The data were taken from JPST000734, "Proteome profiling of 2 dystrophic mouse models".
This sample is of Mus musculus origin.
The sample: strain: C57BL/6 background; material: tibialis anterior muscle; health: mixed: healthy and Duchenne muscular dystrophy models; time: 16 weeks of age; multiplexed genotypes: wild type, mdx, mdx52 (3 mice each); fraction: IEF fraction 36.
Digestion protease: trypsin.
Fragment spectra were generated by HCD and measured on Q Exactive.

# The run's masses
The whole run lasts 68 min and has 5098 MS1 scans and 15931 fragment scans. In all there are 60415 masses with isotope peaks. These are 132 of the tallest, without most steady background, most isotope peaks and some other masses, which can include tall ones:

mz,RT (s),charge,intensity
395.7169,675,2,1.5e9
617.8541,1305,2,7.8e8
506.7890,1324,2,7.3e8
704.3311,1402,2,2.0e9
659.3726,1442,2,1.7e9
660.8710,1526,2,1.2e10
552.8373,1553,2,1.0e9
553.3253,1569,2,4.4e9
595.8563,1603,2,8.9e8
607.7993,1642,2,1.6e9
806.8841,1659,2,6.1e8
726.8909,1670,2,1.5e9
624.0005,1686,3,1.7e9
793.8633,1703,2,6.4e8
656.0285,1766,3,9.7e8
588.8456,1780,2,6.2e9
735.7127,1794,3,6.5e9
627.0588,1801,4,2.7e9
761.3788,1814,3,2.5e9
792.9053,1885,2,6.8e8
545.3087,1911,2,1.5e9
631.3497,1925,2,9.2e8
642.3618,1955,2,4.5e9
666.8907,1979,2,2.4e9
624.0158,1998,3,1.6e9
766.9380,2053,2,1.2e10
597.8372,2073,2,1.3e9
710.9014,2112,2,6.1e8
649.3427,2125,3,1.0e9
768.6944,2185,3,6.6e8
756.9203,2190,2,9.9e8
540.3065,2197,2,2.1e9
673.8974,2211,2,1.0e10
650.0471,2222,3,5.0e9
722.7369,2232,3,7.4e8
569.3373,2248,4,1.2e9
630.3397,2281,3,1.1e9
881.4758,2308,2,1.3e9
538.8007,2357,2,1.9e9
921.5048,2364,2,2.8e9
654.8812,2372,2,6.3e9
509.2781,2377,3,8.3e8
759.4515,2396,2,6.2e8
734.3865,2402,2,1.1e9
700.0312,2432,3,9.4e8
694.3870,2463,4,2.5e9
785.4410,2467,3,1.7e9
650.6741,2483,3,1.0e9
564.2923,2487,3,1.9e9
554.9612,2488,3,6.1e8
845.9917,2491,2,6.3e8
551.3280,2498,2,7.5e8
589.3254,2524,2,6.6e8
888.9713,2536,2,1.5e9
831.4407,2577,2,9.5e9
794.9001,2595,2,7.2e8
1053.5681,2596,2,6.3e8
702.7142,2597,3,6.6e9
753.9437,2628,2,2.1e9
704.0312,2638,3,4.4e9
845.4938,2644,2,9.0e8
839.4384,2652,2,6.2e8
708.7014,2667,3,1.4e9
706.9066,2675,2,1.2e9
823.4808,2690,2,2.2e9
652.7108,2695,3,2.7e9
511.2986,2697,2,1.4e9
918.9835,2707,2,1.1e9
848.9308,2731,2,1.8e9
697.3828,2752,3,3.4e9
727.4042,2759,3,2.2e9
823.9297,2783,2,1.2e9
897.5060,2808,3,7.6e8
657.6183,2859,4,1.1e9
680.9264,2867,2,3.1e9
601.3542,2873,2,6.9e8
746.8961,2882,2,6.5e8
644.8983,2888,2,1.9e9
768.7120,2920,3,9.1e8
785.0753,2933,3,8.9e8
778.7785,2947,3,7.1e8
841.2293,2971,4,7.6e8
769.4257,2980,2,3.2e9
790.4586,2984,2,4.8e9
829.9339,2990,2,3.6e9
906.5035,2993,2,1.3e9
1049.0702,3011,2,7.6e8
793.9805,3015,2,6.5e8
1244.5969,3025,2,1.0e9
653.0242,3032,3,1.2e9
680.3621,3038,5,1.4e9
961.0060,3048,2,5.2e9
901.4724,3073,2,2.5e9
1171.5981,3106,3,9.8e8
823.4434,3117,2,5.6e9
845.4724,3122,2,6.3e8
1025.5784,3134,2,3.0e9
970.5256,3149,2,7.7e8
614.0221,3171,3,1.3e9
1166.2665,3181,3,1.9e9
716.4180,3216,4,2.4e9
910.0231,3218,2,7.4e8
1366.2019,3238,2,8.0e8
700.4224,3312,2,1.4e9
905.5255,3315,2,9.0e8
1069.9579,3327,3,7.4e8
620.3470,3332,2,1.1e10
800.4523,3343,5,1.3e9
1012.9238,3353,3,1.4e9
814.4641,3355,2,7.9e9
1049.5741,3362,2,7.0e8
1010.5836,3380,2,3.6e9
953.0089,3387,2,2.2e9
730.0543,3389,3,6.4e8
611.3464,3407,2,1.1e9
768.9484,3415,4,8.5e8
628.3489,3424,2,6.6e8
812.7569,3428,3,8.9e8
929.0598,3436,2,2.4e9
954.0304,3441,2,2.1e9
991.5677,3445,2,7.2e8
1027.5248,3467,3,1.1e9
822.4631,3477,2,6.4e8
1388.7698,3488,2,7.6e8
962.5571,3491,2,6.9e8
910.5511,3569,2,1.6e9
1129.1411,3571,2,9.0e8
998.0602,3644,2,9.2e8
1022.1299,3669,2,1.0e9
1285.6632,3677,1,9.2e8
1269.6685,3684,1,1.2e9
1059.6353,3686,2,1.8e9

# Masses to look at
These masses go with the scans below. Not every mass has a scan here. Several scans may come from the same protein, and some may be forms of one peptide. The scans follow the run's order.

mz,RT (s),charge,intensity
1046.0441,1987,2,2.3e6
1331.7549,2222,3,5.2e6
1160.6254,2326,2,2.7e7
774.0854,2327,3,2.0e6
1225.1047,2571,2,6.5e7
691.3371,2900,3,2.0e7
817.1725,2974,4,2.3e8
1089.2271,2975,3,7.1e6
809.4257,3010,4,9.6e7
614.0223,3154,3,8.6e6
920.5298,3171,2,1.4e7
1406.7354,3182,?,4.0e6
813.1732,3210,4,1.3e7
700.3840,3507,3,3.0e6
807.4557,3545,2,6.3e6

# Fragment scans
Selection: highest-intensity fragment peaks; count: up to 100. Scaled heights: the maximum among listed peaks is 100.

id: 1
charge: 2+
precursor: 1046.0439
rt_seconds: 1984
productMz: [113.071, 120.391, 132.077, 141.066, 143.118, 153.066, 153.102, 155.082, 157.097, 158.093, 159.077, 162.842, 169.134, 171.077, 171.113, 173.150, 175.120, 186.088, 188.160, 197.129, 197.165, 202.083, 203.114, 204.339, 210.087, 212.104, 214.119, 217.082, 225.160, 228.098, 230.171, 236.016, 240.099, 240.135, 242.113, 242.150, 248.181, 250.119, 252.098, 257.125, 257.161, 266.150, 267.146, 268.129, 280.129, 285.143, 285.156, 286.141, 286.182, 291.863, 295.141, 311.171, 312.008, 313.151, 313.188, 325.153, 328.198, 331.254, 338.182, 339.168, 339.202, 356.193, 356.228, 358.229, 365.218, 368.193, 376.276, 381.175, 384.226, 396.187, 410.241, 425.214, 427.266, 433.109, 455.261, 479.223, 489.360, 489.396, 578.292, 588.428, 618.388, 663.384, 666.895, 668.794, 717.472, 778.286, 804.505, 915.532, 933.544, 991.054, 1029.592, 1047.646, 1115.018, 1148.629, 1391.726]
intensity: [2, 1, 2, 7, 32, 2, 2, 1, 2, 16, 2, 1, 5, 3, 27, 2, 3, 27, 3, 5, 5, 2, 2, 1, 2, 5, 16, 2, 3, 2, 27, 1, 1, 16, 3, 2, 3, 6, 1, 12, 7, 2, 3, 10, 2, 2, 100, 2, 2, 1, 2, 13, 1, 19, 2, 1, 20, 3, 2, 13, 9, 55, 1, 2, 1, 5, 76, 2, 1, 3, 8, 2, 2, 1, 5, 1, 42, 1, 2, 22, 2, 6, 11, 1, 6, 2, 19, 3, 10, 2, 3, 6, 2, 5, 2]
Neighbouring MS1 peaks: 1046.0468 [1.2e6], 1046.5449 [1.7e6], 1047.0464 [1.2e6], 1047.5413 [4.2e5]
Candidate: AVNAVGTSENSQESEVIK(+229.16) (firm)
Peak annotations: 376.28 y1, 489.36 y2, 588.43 y3, 717.47 y4, 804.51 y5, 933.54 y6, 1148.63 y8, 1391.73 y10, 171.11 b2, 285.16 b3, 356.19 b4, 455.26 b5, 915.53 y6-H2O, 153.10 b2-H2O, 267.15 b3-H2O, 268.13 b3-NH3, 338.18 b4-H2O, 339.17 b4-NH3, 143.12 a2, 257.16 a3, 328.20 a4, 427.27 a5, 141.07 int. GT-H2O, 157.10 int. VG, 158.09 int. NA-CO, 159.08 int. GT, 186.09 int. NA, 202.08 int. NS, 214.12 int. VN, 217.08 int. SE, 384.23 int. VNAV, 230.17 tag ion

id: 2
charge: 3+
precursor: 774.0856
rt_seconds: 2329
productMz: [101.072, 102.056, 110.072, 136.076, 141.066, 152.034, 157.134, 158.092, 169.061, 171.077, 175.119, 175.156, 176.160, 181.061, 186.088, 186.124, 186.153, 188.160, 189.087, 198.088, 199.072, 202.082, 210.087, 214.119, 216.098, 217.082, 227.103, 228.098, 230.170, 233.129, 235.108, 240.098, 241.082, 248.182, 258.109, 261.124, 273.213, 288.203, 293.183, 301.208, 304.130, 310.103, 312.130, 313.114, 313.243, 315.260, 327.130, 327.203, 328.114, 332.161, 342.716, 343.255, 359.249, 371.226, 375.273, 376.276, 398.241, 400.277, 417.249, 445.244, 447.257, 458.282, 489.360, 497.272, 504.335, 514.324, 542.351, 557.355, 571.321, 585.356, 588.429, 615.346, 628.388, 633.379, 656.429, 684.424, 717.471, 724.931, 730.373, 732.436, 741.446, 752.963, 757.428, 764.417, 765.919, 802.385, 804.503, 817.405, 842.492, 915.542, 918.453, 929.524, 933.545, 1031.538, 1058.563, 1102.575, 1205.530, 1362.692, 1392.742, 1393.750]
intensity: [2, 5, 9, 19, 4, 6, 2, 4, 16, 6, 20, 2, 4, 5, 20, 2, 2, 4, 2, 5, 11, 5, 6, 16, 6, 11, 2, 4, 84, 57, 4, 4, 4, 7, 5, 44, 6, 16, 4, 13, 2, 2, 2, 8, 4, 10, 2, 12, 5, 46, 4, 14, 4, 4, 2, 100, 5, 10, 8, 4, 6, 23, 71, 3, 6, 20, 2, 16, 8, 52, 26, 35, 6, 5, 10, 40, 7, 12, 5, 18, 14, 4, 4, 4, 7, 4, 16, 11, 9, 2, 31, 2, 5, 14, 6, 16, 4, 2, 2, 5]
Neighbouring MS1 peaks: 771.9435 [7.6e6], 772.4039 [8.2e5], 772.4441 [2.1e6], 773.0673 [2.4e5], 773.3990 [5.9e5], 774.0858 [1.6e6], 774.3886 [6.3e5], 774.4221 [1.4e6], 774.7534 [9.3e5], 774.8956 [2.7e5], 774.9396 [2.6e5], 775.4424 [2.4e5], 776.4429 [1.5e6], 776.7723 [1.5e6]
Against scan 1, this peptide measures about 229.16 Da heavier. The peaks in common include that scan's y1, y2, y3, y4, y5 and y6. Moved by the same mass: that scan's b2 to 400.28, b3 to 514.32, b4 to 585.36, b5 to 684.42.
Candidate: (+229.16)-AVNAVGTSENSQESEVIK(+229.16) (firm)
Peak annotations: 376.28 y1, 489.36 y2, 588.43 y3, 717.47 y4, 804.50 y5, 933.55 y6, 301.21 b1, 400.28 b2, 514.32 b3, 585.36 b4, 684.42 b5, 741.45 b6, 842.49 b7, 929.52 b8, 1058.56 b9, 359.25 y1-NH3, 915.54 y6-H2O, 273.21 a1, 656.43 a5, 101.07 Imm-Q, 102.06 Imm-E, 230.17 tag ion

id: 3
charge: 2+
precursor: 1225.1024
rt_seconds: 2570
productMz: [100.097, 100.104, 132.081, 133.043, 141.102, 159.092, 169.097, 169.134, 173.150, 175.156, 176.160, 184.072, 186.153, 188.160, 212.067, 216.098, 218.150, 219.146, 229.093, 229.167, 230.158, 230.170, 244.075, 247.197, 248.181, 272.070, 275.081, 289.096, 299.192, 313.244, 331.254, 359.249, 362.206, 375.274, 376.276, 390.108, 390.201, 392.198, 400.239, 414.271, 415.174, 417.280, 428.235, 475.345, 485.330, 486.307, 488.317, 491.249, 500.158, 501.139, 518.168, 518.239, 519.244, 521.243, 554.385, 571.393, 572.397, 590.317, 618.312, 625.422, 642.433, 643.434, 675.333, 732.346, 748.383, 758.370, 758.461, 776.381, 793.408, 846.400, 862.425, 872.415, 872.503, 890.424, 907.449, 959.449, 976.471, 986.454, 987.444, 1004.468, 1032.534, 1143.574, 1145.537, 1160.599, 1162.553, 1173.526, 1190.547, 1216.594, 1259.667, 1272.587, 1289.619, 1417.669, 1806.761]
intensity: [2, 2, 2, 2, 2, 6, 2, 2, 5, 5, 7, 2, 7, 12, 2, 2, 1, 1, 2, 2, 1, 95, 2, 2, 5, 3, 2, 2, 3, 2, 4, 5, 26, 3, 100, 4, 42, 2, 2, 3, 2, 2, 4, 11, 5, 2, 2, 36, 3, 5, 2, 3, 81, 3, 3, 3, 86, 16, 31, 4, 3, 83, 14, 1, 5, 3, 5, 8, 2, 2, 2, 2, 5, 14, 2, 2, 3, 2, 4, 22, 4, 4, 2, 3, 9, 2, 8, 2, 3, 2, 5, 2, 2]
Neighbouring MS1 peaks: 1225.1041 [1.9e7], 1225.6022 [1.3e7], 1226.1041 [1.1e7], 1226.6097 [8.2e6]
Candidate: (+229.16)-C(+57.02)EVGTNNWVQC(+57.02)NDAPVK(+229.16) (firm)
Peak annotations: 376.28 y1, 475.35 y2, 572.40 y3, 643.43 y4, 758.46 y5, 872.50 y6, 1032.53 y7, 1160.60 y8, 1259.67 y9, 390.20 b1, 519.24 b2, 618.31 b3, 675.33 b4, 776.38 b5, 890.42 b6, 1004.47 b7, 1190.55 b8, 1289.62 b9, 1417.67 b10, 1806.76 b13, 359.25 y1-NH3, 554.39 y3-H2O, 625.42 y4-H2O, 1143.57 y8-NH3, 907.45 y14-H2O(2+), 758.37 b5-H2O, 872.42 b6-H2O, 986.45 b7-H2O, 987.44 b7-NH3, 1173.53 b8-NH3, 1272.59 b9-NH3, 362.21 a1, 491.25 a2, 590.32 a3, 748.38 a5, 862.43 a6, 976.47 a7, 1162.55 a8, 1216.59 prec-NH3(2+), 141.10 int. AP-CO, 169.10 int. AP, 216.10 int. TN, 229.09 int. NN, 275.08 int. C(+57.02)N, 289.10 int. QC(+57.02), 390.11 int. C(+57.02)ND, 415.17 int. NNW, 518.17 int. QC(+57.02)ND, 133.04 Imm-C(cam), 159.09 Imm-W, 230.17 tag ion

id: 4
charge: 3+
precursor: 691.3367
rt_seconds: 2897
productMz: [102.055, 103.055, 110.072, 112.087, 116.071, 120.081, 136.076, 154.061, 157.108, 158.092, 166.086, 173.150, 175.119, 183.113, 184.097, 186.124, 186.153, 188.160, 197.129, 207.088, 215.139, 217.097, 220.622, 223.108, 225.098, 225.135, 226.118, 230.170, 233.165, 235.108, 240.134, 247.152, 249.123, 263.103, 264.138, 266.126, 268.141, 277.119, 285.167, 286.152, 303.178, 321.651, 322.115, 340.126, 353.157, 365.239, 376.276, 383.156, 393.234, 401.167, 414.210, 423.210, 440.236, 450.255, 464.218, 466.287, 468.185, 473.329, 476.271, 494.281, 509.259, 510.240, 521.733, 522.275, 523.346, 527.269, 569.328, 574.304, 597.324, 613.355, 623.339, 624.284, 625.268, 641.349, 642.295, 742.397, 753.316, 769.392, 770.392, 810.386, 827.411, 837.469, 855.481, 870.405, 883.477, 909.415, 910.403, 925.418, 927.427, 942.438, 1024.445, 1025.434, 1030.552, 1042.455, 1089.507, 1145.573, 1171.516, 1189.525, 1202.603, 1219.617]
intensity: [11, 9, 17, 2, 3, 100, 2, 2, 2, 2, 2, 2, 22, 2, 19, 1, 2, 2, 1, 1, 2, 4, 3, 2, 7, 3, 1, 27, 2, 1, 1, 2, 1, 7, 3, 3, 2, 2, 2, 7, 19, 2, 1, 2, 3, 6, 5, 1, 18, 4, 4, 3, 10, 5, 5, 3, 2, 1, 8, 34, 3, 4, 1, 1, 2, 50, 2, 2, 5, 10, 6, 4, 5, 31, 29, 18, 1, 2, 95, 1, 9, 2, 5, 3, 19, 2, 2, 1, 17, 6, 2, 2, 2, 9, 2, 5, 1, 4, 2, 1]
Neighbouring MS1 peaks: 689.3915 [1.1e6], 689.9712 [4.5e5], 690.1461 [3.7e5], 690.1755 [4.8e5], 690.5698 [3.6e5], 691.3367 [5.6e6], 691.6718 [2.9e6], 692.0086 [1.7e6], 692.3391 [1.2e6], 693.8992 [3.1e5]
Candidate: (+229.16)-YTFEIFDGK(+100.02)DSHQR (good)
Peak annotations: 175.12 y1, 303.18 y2, 440.24 y3, 220.62 y3(2+), 527.27 y4, 264.14 y4(2+), 642.30 y5, 321.65 y5(2+), 870.41 y6, 927.43 y7, 464.22 y7(2+), 1042.46 y8, 521.73 y8(2+), 1189.53 y9, 393.23 b1, 494.28 b2, 641.35 b3, 770.39 b4, 883.48 b5, 1030.55 b6, 1145.57 b7, 1202.60 b8, 157.11 y1-H2O, 158.09 y1-NH3, 285.17 y2-H2O, 286.15 y2-NH3, 423.21 y3-NH3, 509.26 y4-H2O, 510.24 y4-NH3, 624.28 y5-H2O, 625.27 y5-NH3, 909.42 y7-H2O, 910.40 y7-NH3, 1024.45 y8-H2O, 1025.43 y8-NH3, 1171.52 y9-H2O, 476.27 b2-H2O, 623.34 b3-H2O, 365.24 a1, 466.29 a2, 613.36 a3, 742.40 a4, 855.48 a5, 207.09 int. SH-H2O, 225.10 int. SH, 235.11 int. FD-CO, 249.12 int. TF, 263.10 int. FD, 266.13 int. HQ, 277.12 int. FE, 322.12 int. DSH-H2O, 340.13 int. DSH, 353.16 int. SHQ, 401.17 int. DGK(+100.02), 468.19 int. DSHQ, 102.06 Imm-E, 110.07 Imm-H, 112.09 Imm-R-NH3, 120.08 Imm-F, 136.08 Imm-Y, 230.17 tag ion

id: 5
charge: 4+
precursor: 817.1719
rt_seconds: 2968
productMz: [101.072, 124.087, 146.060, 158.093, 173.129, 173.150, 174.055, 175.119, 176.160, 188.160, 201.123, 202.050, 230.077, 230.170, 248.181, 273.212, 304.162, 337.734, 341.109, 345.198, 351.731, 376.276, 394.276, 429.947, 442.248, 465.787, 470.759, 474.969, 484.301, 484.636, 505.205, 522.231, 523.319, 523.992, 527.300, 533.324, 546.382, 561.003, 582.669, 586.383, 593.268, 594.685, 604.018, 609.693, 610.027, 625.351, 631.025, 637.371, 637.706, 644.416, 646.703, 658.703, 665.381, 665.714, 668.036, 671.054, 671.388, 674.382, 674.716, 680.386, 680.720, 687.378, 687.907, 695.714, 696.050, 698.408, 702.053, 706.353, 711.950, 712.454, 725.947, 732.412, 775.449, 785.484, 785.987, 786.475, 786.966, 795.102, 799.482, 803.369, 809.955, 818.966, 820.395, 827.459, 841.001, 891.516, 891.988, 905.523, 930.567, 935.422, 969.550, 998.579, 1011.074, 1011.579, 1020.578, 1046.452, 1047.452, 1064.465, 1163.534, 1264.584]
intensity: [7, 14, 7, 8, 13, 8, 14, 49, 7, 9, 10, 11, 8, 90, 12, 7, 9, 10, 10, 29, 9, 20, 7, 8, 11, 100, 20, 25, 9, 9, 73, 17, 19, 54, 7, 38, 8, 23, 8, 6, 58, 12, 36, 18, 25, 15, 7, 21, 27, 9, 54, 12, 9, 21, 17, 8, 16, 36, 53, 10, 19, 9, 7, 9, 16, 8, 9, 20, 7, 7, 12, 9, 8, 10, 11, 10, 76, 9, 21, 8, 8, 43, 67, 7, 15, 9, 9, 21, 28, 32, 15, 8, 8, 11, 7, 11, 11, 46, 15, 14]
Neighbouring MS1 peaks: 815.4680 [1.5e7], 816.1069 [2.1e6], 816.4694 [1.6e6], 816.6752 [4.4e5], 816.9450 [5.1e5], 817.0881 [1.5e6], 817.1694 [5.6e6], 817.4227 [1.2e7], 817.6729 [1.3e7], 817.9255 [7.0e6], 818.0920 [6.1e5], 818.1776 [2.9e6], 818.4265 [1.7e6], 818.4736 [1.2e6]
Candidate: (+229.16)-DK(+229.16)LDK(+229.16)YFM(+15.99)EQTVEDNLAW(+31.99)ER (good)
Peak annotations: 175.12 y1, 304.16 y2, 522.23 y3, 593.27 y4, 706.35 y5, 820.40 y6, 935.42 y7, 1064.47 y8, 1163.53 y9, 1264.58 y10, 345.20 b1, 351.73 b2(2+), 930.57 b4, 465.79 b4(2+), 644.42 b5(2+), 429.95 b5(3+), 725.95 b6(2+), 484.30 b6(3+), 799.48 b7(2+), 533.32 b7(3+), 625.35 b9(3+), 668.04 b10(3+), 158.09 y1-NH3, 505.21 y3-NH3, 803.37 y6-NH3, 1046.45 y8-H2O, 101.07 Imm-Q, 230.17 tag ion, 484.64 b6(3+) M+1, 1047.45 y8-H2O M+1

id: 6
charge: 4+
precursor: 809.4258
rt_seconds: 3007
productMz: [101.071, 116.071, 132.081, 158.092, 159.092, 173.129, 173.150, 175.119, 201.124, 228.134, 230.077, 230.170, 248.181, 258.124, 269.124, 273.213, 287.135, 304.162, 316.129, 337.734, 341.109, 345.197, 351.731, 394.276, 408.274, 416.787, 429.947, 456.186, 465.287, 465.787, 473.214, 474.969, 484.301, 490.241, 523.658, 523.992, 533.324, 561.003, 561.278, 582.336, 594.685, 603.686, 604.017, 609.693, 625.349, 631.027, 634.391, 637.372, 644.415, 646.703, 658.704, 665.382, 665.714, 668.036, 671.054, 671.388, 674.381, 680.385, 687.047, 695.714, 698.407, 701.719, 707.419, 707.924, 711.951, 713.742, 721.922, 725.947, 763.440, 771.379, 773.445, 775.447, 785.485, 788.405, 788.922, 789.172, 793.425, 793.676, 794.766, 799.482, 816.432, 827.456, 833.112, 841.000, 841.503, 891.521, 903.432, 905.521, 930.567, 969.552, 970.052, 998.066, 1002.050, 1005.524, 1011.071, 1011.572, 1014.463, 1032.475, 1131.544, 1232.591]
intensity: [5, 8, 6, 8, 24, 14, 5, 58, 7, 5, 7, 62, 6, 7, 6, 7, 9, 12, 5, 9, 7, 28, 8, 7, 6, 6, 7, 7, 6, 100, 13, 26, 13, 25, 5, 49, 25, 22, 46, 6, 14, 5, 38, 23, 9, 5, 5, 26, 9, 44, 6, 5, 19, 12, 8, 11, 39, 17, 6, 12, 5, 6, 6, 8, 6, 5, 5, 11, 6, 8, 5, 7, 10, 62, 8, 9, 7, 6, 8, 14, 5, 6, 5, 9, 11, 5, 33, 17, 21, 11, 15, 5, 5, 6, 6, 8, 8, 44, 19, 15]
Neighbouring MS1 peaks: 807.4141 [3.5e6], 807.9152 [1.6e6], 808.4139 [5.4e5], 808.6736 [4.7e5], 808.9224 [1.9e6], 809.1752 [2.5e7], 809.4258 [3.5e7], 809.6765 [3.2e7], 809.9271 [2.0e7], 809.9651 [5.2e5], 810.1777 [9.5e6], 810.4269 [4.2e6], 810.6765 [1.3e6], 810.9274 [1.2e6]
Candidate: (+229.16)-DK(+229.16)LDK(+229.16)YFM(+15.99)EQTVEDNLAWER selected as M+1 (firm)
Peak annotations: 175.12 y1, 304.16 y2, 490.24 y3, 561.28 y4, 788.41 y6, 903.43 y7, 1032.48 y8, 1131.54 y9, 1232.59 y10, 345.20 b1, 351.73 b2(2+), 408.27 b3(2+), 930.57 b4, 465.79 b4(2+), 644.42 b5(2+), 429.95 b5(3+), 725.95 b6(2+), 484.30 b6(3+), 799.48 b7(2+), 533.32 b7(3+), 582.34 b8(3+), 625.35 b9(3+), 668.04 b10(3+), 701.72 b11(3+), 158.09 y1-NH3, 287.14 y2-NH3, 473.21 y3-NH3, 771.38 y6-NH3, 1014.46 y8-H2O, 173.13 int. TV-CO, 201.12 int. TV, 228.13 int. NL, 230.08 int. DN, 258.12 int. AW, 316.13 int. WE, 101.07 Imm-Q, 159.09 Imm-W, 230.17 tag ion

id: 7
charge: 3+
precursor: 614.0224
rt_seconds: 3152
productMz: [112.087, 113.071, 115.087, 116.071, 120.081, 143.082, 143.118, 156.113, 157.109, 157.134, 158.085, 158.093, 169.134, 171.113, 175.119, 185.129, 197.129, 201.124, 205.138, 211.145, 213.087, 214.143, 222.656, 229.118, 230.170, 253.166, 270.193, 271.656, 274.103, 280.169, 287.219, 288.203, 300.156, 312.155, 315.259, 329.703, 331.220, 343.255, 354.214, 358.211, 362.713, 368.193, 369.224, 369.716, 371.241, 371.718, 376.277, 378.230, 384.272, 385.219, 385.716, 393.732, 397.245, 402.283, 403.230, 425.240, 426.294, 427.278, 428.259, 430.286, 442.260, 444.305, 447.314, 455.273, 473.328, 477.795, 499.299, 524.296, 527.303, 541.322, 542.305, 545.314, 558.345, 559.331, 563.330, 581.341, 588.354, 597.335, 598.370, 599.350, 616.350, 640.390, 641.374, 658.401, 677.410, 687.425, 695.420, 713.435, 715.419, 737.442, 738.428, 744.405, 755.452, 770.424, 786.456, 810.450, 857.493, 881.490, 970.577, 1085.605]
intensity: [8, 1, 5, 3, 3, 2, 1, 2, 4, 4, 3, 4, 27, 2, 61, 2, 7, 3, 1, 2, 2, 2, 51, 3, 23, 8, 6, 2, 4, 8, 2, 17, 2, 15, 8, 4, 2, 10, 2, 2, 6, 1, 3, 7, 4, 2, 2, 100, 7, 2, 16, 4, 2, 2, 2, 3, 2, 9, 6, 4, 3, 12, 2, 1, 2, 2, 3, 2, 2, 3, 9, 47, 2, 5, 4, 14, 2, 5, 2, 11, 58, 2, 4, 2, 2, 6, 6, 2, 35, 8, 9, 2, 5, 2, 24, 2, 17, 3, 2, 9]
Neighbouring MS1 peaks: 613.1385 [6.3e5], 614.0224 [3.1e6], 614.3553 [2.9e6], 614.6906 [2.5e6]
Candidate: (+229.16)-ISDAVAALDPVDLRR (firm)
Peak annotations: 175.12 y1, 331.22 y2, 444.31 y3, 222.66 y3(2+), 559.33 y4, 280.17 y4(2+), 658.40 y5, 329.70 y5(2+), 755.45 y6, 378.23 y6(2+), 343.26 b1, 430.29 b2, 545.31 b3, 616.35 b4, 715.42 b5, 786.46 b6, 857.49 b7, 970.58 b8, 1085.61 b9, 157.11 y1-H2O, 158.09 y1-NH3, 426.29 y3-H2O, 427.28 y3-NH3, 214.14 y3-NH3(2+), 541.32 y4-H2O, 542.31 y4-NH3, 271.66 y4-NH3(2+), 640.39 y5-H2O, 641.37 y5-NH3, 737.44 y6-H2O, 738.43 y6-NH3, 369.22 y6-H2O(2+), 369.72 y6-NH3(2+), 527.30 b3-H2O, 315.26 a1, 588.35 a4, 687.43 a5, 115.09 int. AA-CO, 143.08 int. AA, 143.12 int. AV-CO, 157.13 int. AL-CO, 169.13 int. PV-CO, 171.11 int. AV, 185.13 int. AL, 197.13 int. PV, 201.12 int. LD-CO, 213.09 int. DP, 229.12 int. LD, 270.19 int. LR, 274.10 int. SDA, 300.16 int. ALD, 312.16 int. DPV, 385.22 int. DLR, 425.24 int. LDPV, 581.34 int. PVDLR, 112.09 Imm-R-NH3, 230.17 tag ion

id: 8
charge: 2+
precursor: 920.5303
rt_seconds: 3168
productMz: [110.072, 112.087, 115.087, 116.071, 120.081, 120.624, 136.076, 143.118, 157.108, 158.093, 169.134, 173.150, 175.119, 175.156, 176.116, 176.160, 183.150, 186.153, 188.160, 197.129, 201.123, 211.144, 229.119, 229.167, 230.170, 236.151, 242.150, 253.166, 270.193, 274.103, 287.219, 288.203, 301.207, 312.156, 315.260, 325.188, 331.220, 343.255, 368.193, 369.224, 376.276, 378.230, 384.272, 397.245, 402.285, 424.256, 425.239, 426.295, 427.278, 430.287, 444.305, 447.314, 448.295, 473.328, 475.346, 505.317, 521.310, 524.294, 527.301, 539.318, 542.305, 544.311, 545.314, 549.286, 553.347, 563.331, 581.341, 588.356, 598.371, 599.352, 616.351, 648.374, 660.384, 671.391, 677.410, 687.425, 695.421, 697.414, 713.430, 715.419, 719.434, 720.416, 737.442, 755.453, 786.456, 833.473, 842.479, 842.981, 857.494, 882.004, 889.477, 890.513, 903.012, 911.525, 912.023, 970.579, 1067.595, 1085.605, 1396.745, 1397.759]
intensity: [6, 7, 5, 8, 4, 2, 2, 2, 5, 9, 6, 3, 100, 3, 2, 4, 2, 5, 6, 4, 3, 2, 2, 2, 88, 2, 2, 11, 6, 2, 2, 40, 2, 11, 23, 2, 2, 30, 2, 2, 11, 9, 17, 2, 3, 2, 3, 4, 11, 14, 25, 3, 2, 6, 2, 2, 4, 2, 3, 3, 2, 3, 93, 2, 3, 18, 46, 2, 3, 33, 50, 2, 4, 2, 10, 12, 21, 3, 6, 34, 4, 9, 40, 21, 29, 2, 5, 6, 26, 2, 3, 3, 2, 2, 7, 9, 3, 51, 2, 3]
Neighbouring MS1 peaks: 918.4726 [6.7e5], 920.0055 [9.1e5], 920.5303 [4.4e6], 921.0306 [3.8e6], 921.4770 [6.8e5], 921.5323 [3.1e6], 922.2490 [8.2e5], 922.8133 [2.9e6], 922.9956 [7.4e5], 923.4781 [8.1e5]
The same neutral mass as scan 7, at another charge and at about the same time. Shared peaks include scan 7's b6, b7, b8, b9, y1, y2, y3 and y6.
Candidate: (+229.16)-ISDAVAALDPVDLRR (firm)
Peak annotations: 175.12 y1, 331.22 y2, 444.31 y3, 755.45 y6, 648.37 y12(2+), 343.26 b1, 430.29 b2, 545.31 b3, 616.35 b4, 715.42 b5, 786.46 b6, 857.49 b7, 970.58 b8, 1085.61 b9, 1396.75 b12, 833.47 b14(2+), 157.11 y1-H2O, 158.09 y1-NH3, 426.30 y3-H2O, 427.28 y3-NH3, 542.31 y4-NH3, 737.44 y6-H2O, 527.30 b3-H2O, 697.41 b5-H2O, 1067.60 b9-H2O, 315.26 a1, 588.36 a4, 687.43 a5, 911.53 prec-H2O(2+), 912.02 prec-NH3(2+), 169.13 int. PV-CO, 197.13 int. PV, 201.12 int. LD-CO, 229.12 int. LD, 242.15 int. AVA, 270.19 int. LR, 274.10 int. SDA, 312.16 int. DPV, 425.24 int. LDPV, 581.34 int. PVDLR, 112.09 Imm-R-NH3, 230.17 tag ion, 1397.76 b12 M+1

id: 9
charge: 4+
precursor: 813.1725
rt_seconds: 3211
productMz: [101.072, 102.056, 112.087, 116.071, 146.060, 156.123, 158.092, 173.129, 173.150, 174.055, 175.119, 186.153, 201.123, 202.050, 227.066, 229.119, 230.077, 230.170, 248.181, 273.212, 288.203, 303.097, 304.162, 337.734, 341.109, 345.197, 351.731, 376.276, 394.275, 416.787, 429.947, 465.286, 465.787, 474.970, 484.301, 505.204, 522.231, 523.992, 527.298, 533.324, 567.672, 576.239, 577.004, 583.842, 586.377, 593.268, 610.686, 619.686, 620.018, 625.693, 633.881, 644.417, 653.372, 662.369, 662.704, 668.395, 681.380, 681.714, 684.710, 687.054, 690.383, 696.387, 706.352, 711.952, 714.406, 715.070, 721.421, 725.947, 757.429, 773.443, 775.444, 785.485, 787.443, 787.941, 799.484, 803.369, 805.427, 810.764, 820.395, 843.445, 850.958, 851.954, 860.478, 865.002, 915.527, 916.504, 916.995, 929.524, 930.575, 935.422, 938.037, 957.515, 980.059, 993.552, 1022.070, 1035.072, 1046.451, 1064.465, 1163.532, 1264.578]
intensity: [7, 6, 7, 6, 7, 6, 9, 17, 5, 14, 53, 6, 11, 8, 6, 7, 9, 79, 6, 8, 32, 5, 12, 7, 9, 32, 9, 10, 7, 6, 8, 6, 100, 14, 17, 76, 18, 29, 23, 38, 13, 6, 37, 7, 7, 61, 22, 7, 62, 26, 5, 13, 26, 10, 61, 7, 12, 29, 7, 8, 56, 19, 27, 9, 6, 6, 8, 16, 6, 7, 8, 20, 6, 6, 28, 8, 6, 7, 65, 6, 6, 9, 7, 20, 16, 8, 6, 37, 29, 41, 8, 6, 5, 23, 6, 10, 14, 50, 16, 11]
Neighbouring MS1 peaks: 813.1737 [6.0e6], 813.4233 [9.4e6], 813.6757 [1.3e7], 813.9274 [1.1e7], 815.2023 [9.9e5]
Against scan 5, this peptide measures about 16.00 Da lighter. The peaks in common include scan 5's y3, y4, y5, y6, y7, y8, y9 and y10. Shifted by that mass, divided by the ion's charge: scan 5's b9(3+) to 620.02, b10(3+) to 662.70.
Candidate: (+229.16)-DK(+229.16)LDK(+229.16)YFMEQTVEDNLAW(+31.99)ER (good)
Peak annotations: 175.12 y1, 304.16 y2, 522.23 y3, 593.27 y4, 706.35 y5, 820.40 y6, 935.42 y7, 1064.47 y8, 1163.53 y9, 1264.58 y10, 345.20 b1, 351.73 b2(2+), 930.58 b4, 465.79 b4(2+), 644.42 b5(2+), 429.95 b5(3+), 725.95 b6(2+), 484.30 b6(3+), 799.48 b7(2+), 533.32 b7(3+), 865.00 b8(2+), 577.00 b8(3+), 929.52 b9(2+), 620.02 b9(3+), 993.55 b10(2+), 662.70 b10(3+), 696.39 b11(3+), 810.76 b14(3+), 158.09 y1-NH3, 505.20 y3-NH3, 576.24 y4-NH3, 803.37 y6-NH3, 1046.45 y8-H2O, 1035.07 b11-H2O(2+), 173.13 int. TV-CO, 201.12 int. TV, 229.12 int. LD, 230.08 int. DN, 586.38 int. K(+229.16)LD, 668.40 int. K(+229.16)YF, 101.07 Imm-Q, 102.06 Imm-E, 112.09 Imm-R-NH3, 230.17 tag ion

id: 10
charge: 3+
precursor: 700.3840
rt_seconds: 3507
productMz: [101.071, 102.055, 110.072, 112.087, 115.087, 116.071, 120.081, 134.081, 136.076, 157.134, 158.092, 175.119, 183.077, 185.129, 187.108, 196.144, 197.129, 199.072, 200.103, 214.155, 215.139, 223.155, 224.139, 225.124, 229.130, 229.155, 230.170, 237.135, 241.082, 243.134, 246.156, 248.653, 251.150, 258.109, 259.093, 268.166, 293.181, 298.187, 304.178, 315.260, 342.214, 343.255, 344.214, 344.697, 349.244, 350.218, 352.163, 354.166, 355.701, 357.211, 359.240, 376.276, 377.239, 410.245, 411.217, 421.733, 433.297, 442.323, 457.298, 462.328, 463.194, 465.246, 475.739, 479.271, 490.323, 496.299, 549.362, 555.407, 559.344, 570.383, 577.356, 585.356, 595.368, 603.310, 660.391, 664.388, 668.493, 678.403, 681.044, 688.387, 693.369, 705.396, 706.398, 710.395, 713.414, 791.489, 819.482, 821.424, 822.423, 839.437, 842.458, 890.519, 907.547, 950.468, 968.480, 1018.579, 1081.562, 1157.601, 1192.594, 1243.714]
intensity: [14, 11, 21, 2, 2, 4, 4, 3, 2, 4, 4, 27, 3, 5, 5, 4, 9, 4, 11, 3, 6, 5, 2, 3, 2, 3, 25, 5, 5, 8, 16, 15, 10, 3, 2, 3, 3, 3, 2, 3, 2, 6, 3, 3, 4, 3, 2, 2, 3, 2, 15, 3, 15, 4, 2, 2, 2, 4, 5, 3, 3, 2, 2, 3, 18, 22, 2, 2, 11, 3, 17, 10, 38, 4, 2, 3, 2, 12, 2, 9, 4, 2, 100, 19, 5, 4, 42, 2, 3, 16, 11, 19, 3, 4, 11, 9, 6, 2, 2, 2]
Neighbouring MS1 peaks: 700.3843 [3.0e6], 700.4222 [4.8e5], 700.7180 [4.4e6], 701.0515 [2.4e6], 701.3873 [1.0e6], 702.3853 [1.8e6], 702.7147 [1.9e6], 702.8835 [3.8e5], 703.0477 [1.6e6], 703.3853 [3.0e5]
Candidate: (+229.16)-FLSELAQLEEN(+0.98)VHLAR (firm)
Peak annotations: 175.12 y1, 246.16 y2, 359.24 y3, 496.30 y4, 248.65 y4(2+), 595.37 y5, 298.19 y5(2+), 710.40 y6, 355.70 y6(2+), 839.44 y7, 968.48 y8, 1081.56 y9, 377.24 b1, 490.32 b2, 577.36 b3, 706.40 b4, 819.48 b5, 890.52 b6, 1018.58 b7, 158.09 y1-NH3, 229.13 y2-NH3, 342.21 y3-NH3, 479.27 y4-NH3, 693.37 y6-NH3, 821.42 y7-H2O, 411.22 y7-H2O(2+), 950.47 y8-H2O, 475.74 y8-H2O(2+), 1192.59 y10-NH3, 559.34 b3-H2O, 688.39 b4-H2O, 349.24 a1, 462.33 a2, 549.36 a3, 678.40 a4, 791.49 a5, 157.13 int. LA-CO, 185.13 int. LA, 200.10 int. AQ, 215.14 int. EL-CO, 223.16 int. HL-CO, 225.12 int. EL-H2O, 237.14 int. VH, 241.08 int. EE-H2O, 243.13 int. EL, 251.15 int. HL, 259.09 int. EE, 350.22 int. VHL, 352.16 int. N(+0.98)VH, 465.25 int. N(+0.98)VHL, 101.07 Imm-Q, 102.06 Imm-E, 110.07 Imm-H, 112.09 Imm-R-NH3, 120.08 Imm-F, 230.17 tag ion

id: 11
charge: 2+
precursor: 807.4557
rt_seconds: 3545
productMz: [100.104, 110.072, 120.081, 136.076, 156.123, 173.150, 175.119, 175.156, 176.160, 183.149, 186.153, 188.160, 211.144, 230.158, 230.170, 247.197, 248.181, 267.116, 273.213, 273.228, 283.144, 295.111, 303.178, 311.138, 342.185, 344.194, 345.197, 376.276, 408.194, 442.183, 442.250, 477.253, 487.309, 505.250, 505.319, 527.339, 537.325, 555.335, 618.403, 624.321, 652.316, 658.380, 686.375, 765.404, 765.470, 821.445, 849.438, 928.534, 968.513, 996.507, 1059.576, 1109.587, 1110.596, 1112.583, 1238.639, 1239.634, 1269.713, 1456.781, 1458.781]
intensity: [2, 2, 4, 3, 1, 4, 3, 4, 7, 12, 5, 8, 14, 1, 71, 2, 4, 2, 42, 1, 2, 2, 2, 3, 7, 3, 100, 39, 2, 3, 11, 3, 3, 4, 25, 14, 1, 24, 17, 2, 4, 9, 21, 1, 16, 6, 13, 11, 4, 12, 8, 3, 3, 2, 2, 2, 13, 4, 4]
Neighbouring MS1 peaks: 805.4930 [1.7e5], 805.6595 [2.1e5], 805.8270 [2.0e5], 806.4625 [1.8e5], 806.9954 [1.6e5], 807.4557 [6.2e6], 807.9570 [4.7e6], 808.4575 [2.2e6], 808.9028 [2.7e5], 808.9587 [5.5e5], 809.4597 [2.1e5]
Candidate: (+229.16)-DPLMYFIEK(+229.16) (firm)
Peak annotations: 376.28 y1, 505.32 y2, 618.40 y3, 765.47 y4, 928.53 y5, 1059.58 y6, 1269.71 y8, 345.20 b1, 442.25 b2, 555.34 b3, 686.38 b4, 849.44 b5, 996.51 b6, 1109.59 b7, 1238.64 b8, 487.31 y2-H2O, 537.33 b3-H2O, 527.34 a3, 658.38 a4, 821.45 a5, 968.51 a6, 183.15 int. PL-CO, 211.14 int. PL, 267.12 int. MY-CO, 283.14 int. YF-CO, 295.11 int. MY, 311.14 int. YF, 342.19 int. PLM, 408.19 int. LMY, 442.18 int. MYF, 505.25 int. PLMY, 652.32 int. PLMYF, 765.40 int. PLMYFI, 120.08 Imm-F, 136.08 Imm-Y, 230.17 tag ion, 1110.60 b7 M+1, 1239.63 b8 M+1

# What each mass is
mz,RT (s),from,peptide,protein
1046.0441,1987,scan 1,AVNAVGTSENSQESEVIK(+229.16),Myom2
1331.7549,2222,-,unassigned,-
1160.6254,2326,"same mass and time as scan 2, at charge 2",(+229.16)-AVNAVGTSENSQESEVIK(+229.16),Myom2
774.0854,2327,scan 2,(+229.16)-AVNAVGTSENSQESEVIK(+229.16),Myom2
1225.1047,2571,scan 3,(+229.16)-C(+57.02)EVGTNNWVQC(+57.02)NDAPVK(+229.16),Myom2
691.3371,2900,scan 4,(+229.16)-YTFEIFDGK(+100.02)DSHQR,Myom2
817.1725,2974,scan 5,(+229.16)-DK(+229.16)LDK(+229.16)YFM(+15.99)EQTVEDNLAW(+31.99)ER,Myom2
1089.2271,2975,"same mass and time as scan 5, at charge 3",(+229.16)-DK(+229.16)LDK(+229.16)YFM(+15.99)EQTVEDNLAW(+31.99)ER,Myom2
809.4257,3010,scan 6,(+229.16)-DK(+229.16)LDK(+229.16)YFM(+15.99)EQTVEDNLAWER selected as M+1,Myom2
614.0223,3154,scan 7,(+229.16)-ISDAVAALDPVDLRR,Myom2
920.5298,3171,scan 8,(+229.16)-ISDAVAALDPVDLRR,Myom2
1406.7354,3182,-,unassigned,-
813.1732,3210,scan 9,(+229.16)-DK(+229.16)LDK(+229.16)YFMEQTVEDNLAW(+31.99)ER,Myom2
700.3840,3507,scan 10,(+229.16)-FLSELAQLEEN(+0.98)VHLAR,Myom2
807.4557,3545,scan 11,(+229.16)-DPLMYFIEK(+229.16),Myom2

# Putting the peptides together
- Scans 1, 2, 3, 4, 5, 6, 7, 8, 9, 10 and 11: 7 peptides of Myomesin 2 (Myom2, Q14BI5). These scans cover residues 104-119, 124-143, 422-438, 471-485, 540-548, 686-703 and 1301-1314 of its 1463 residues.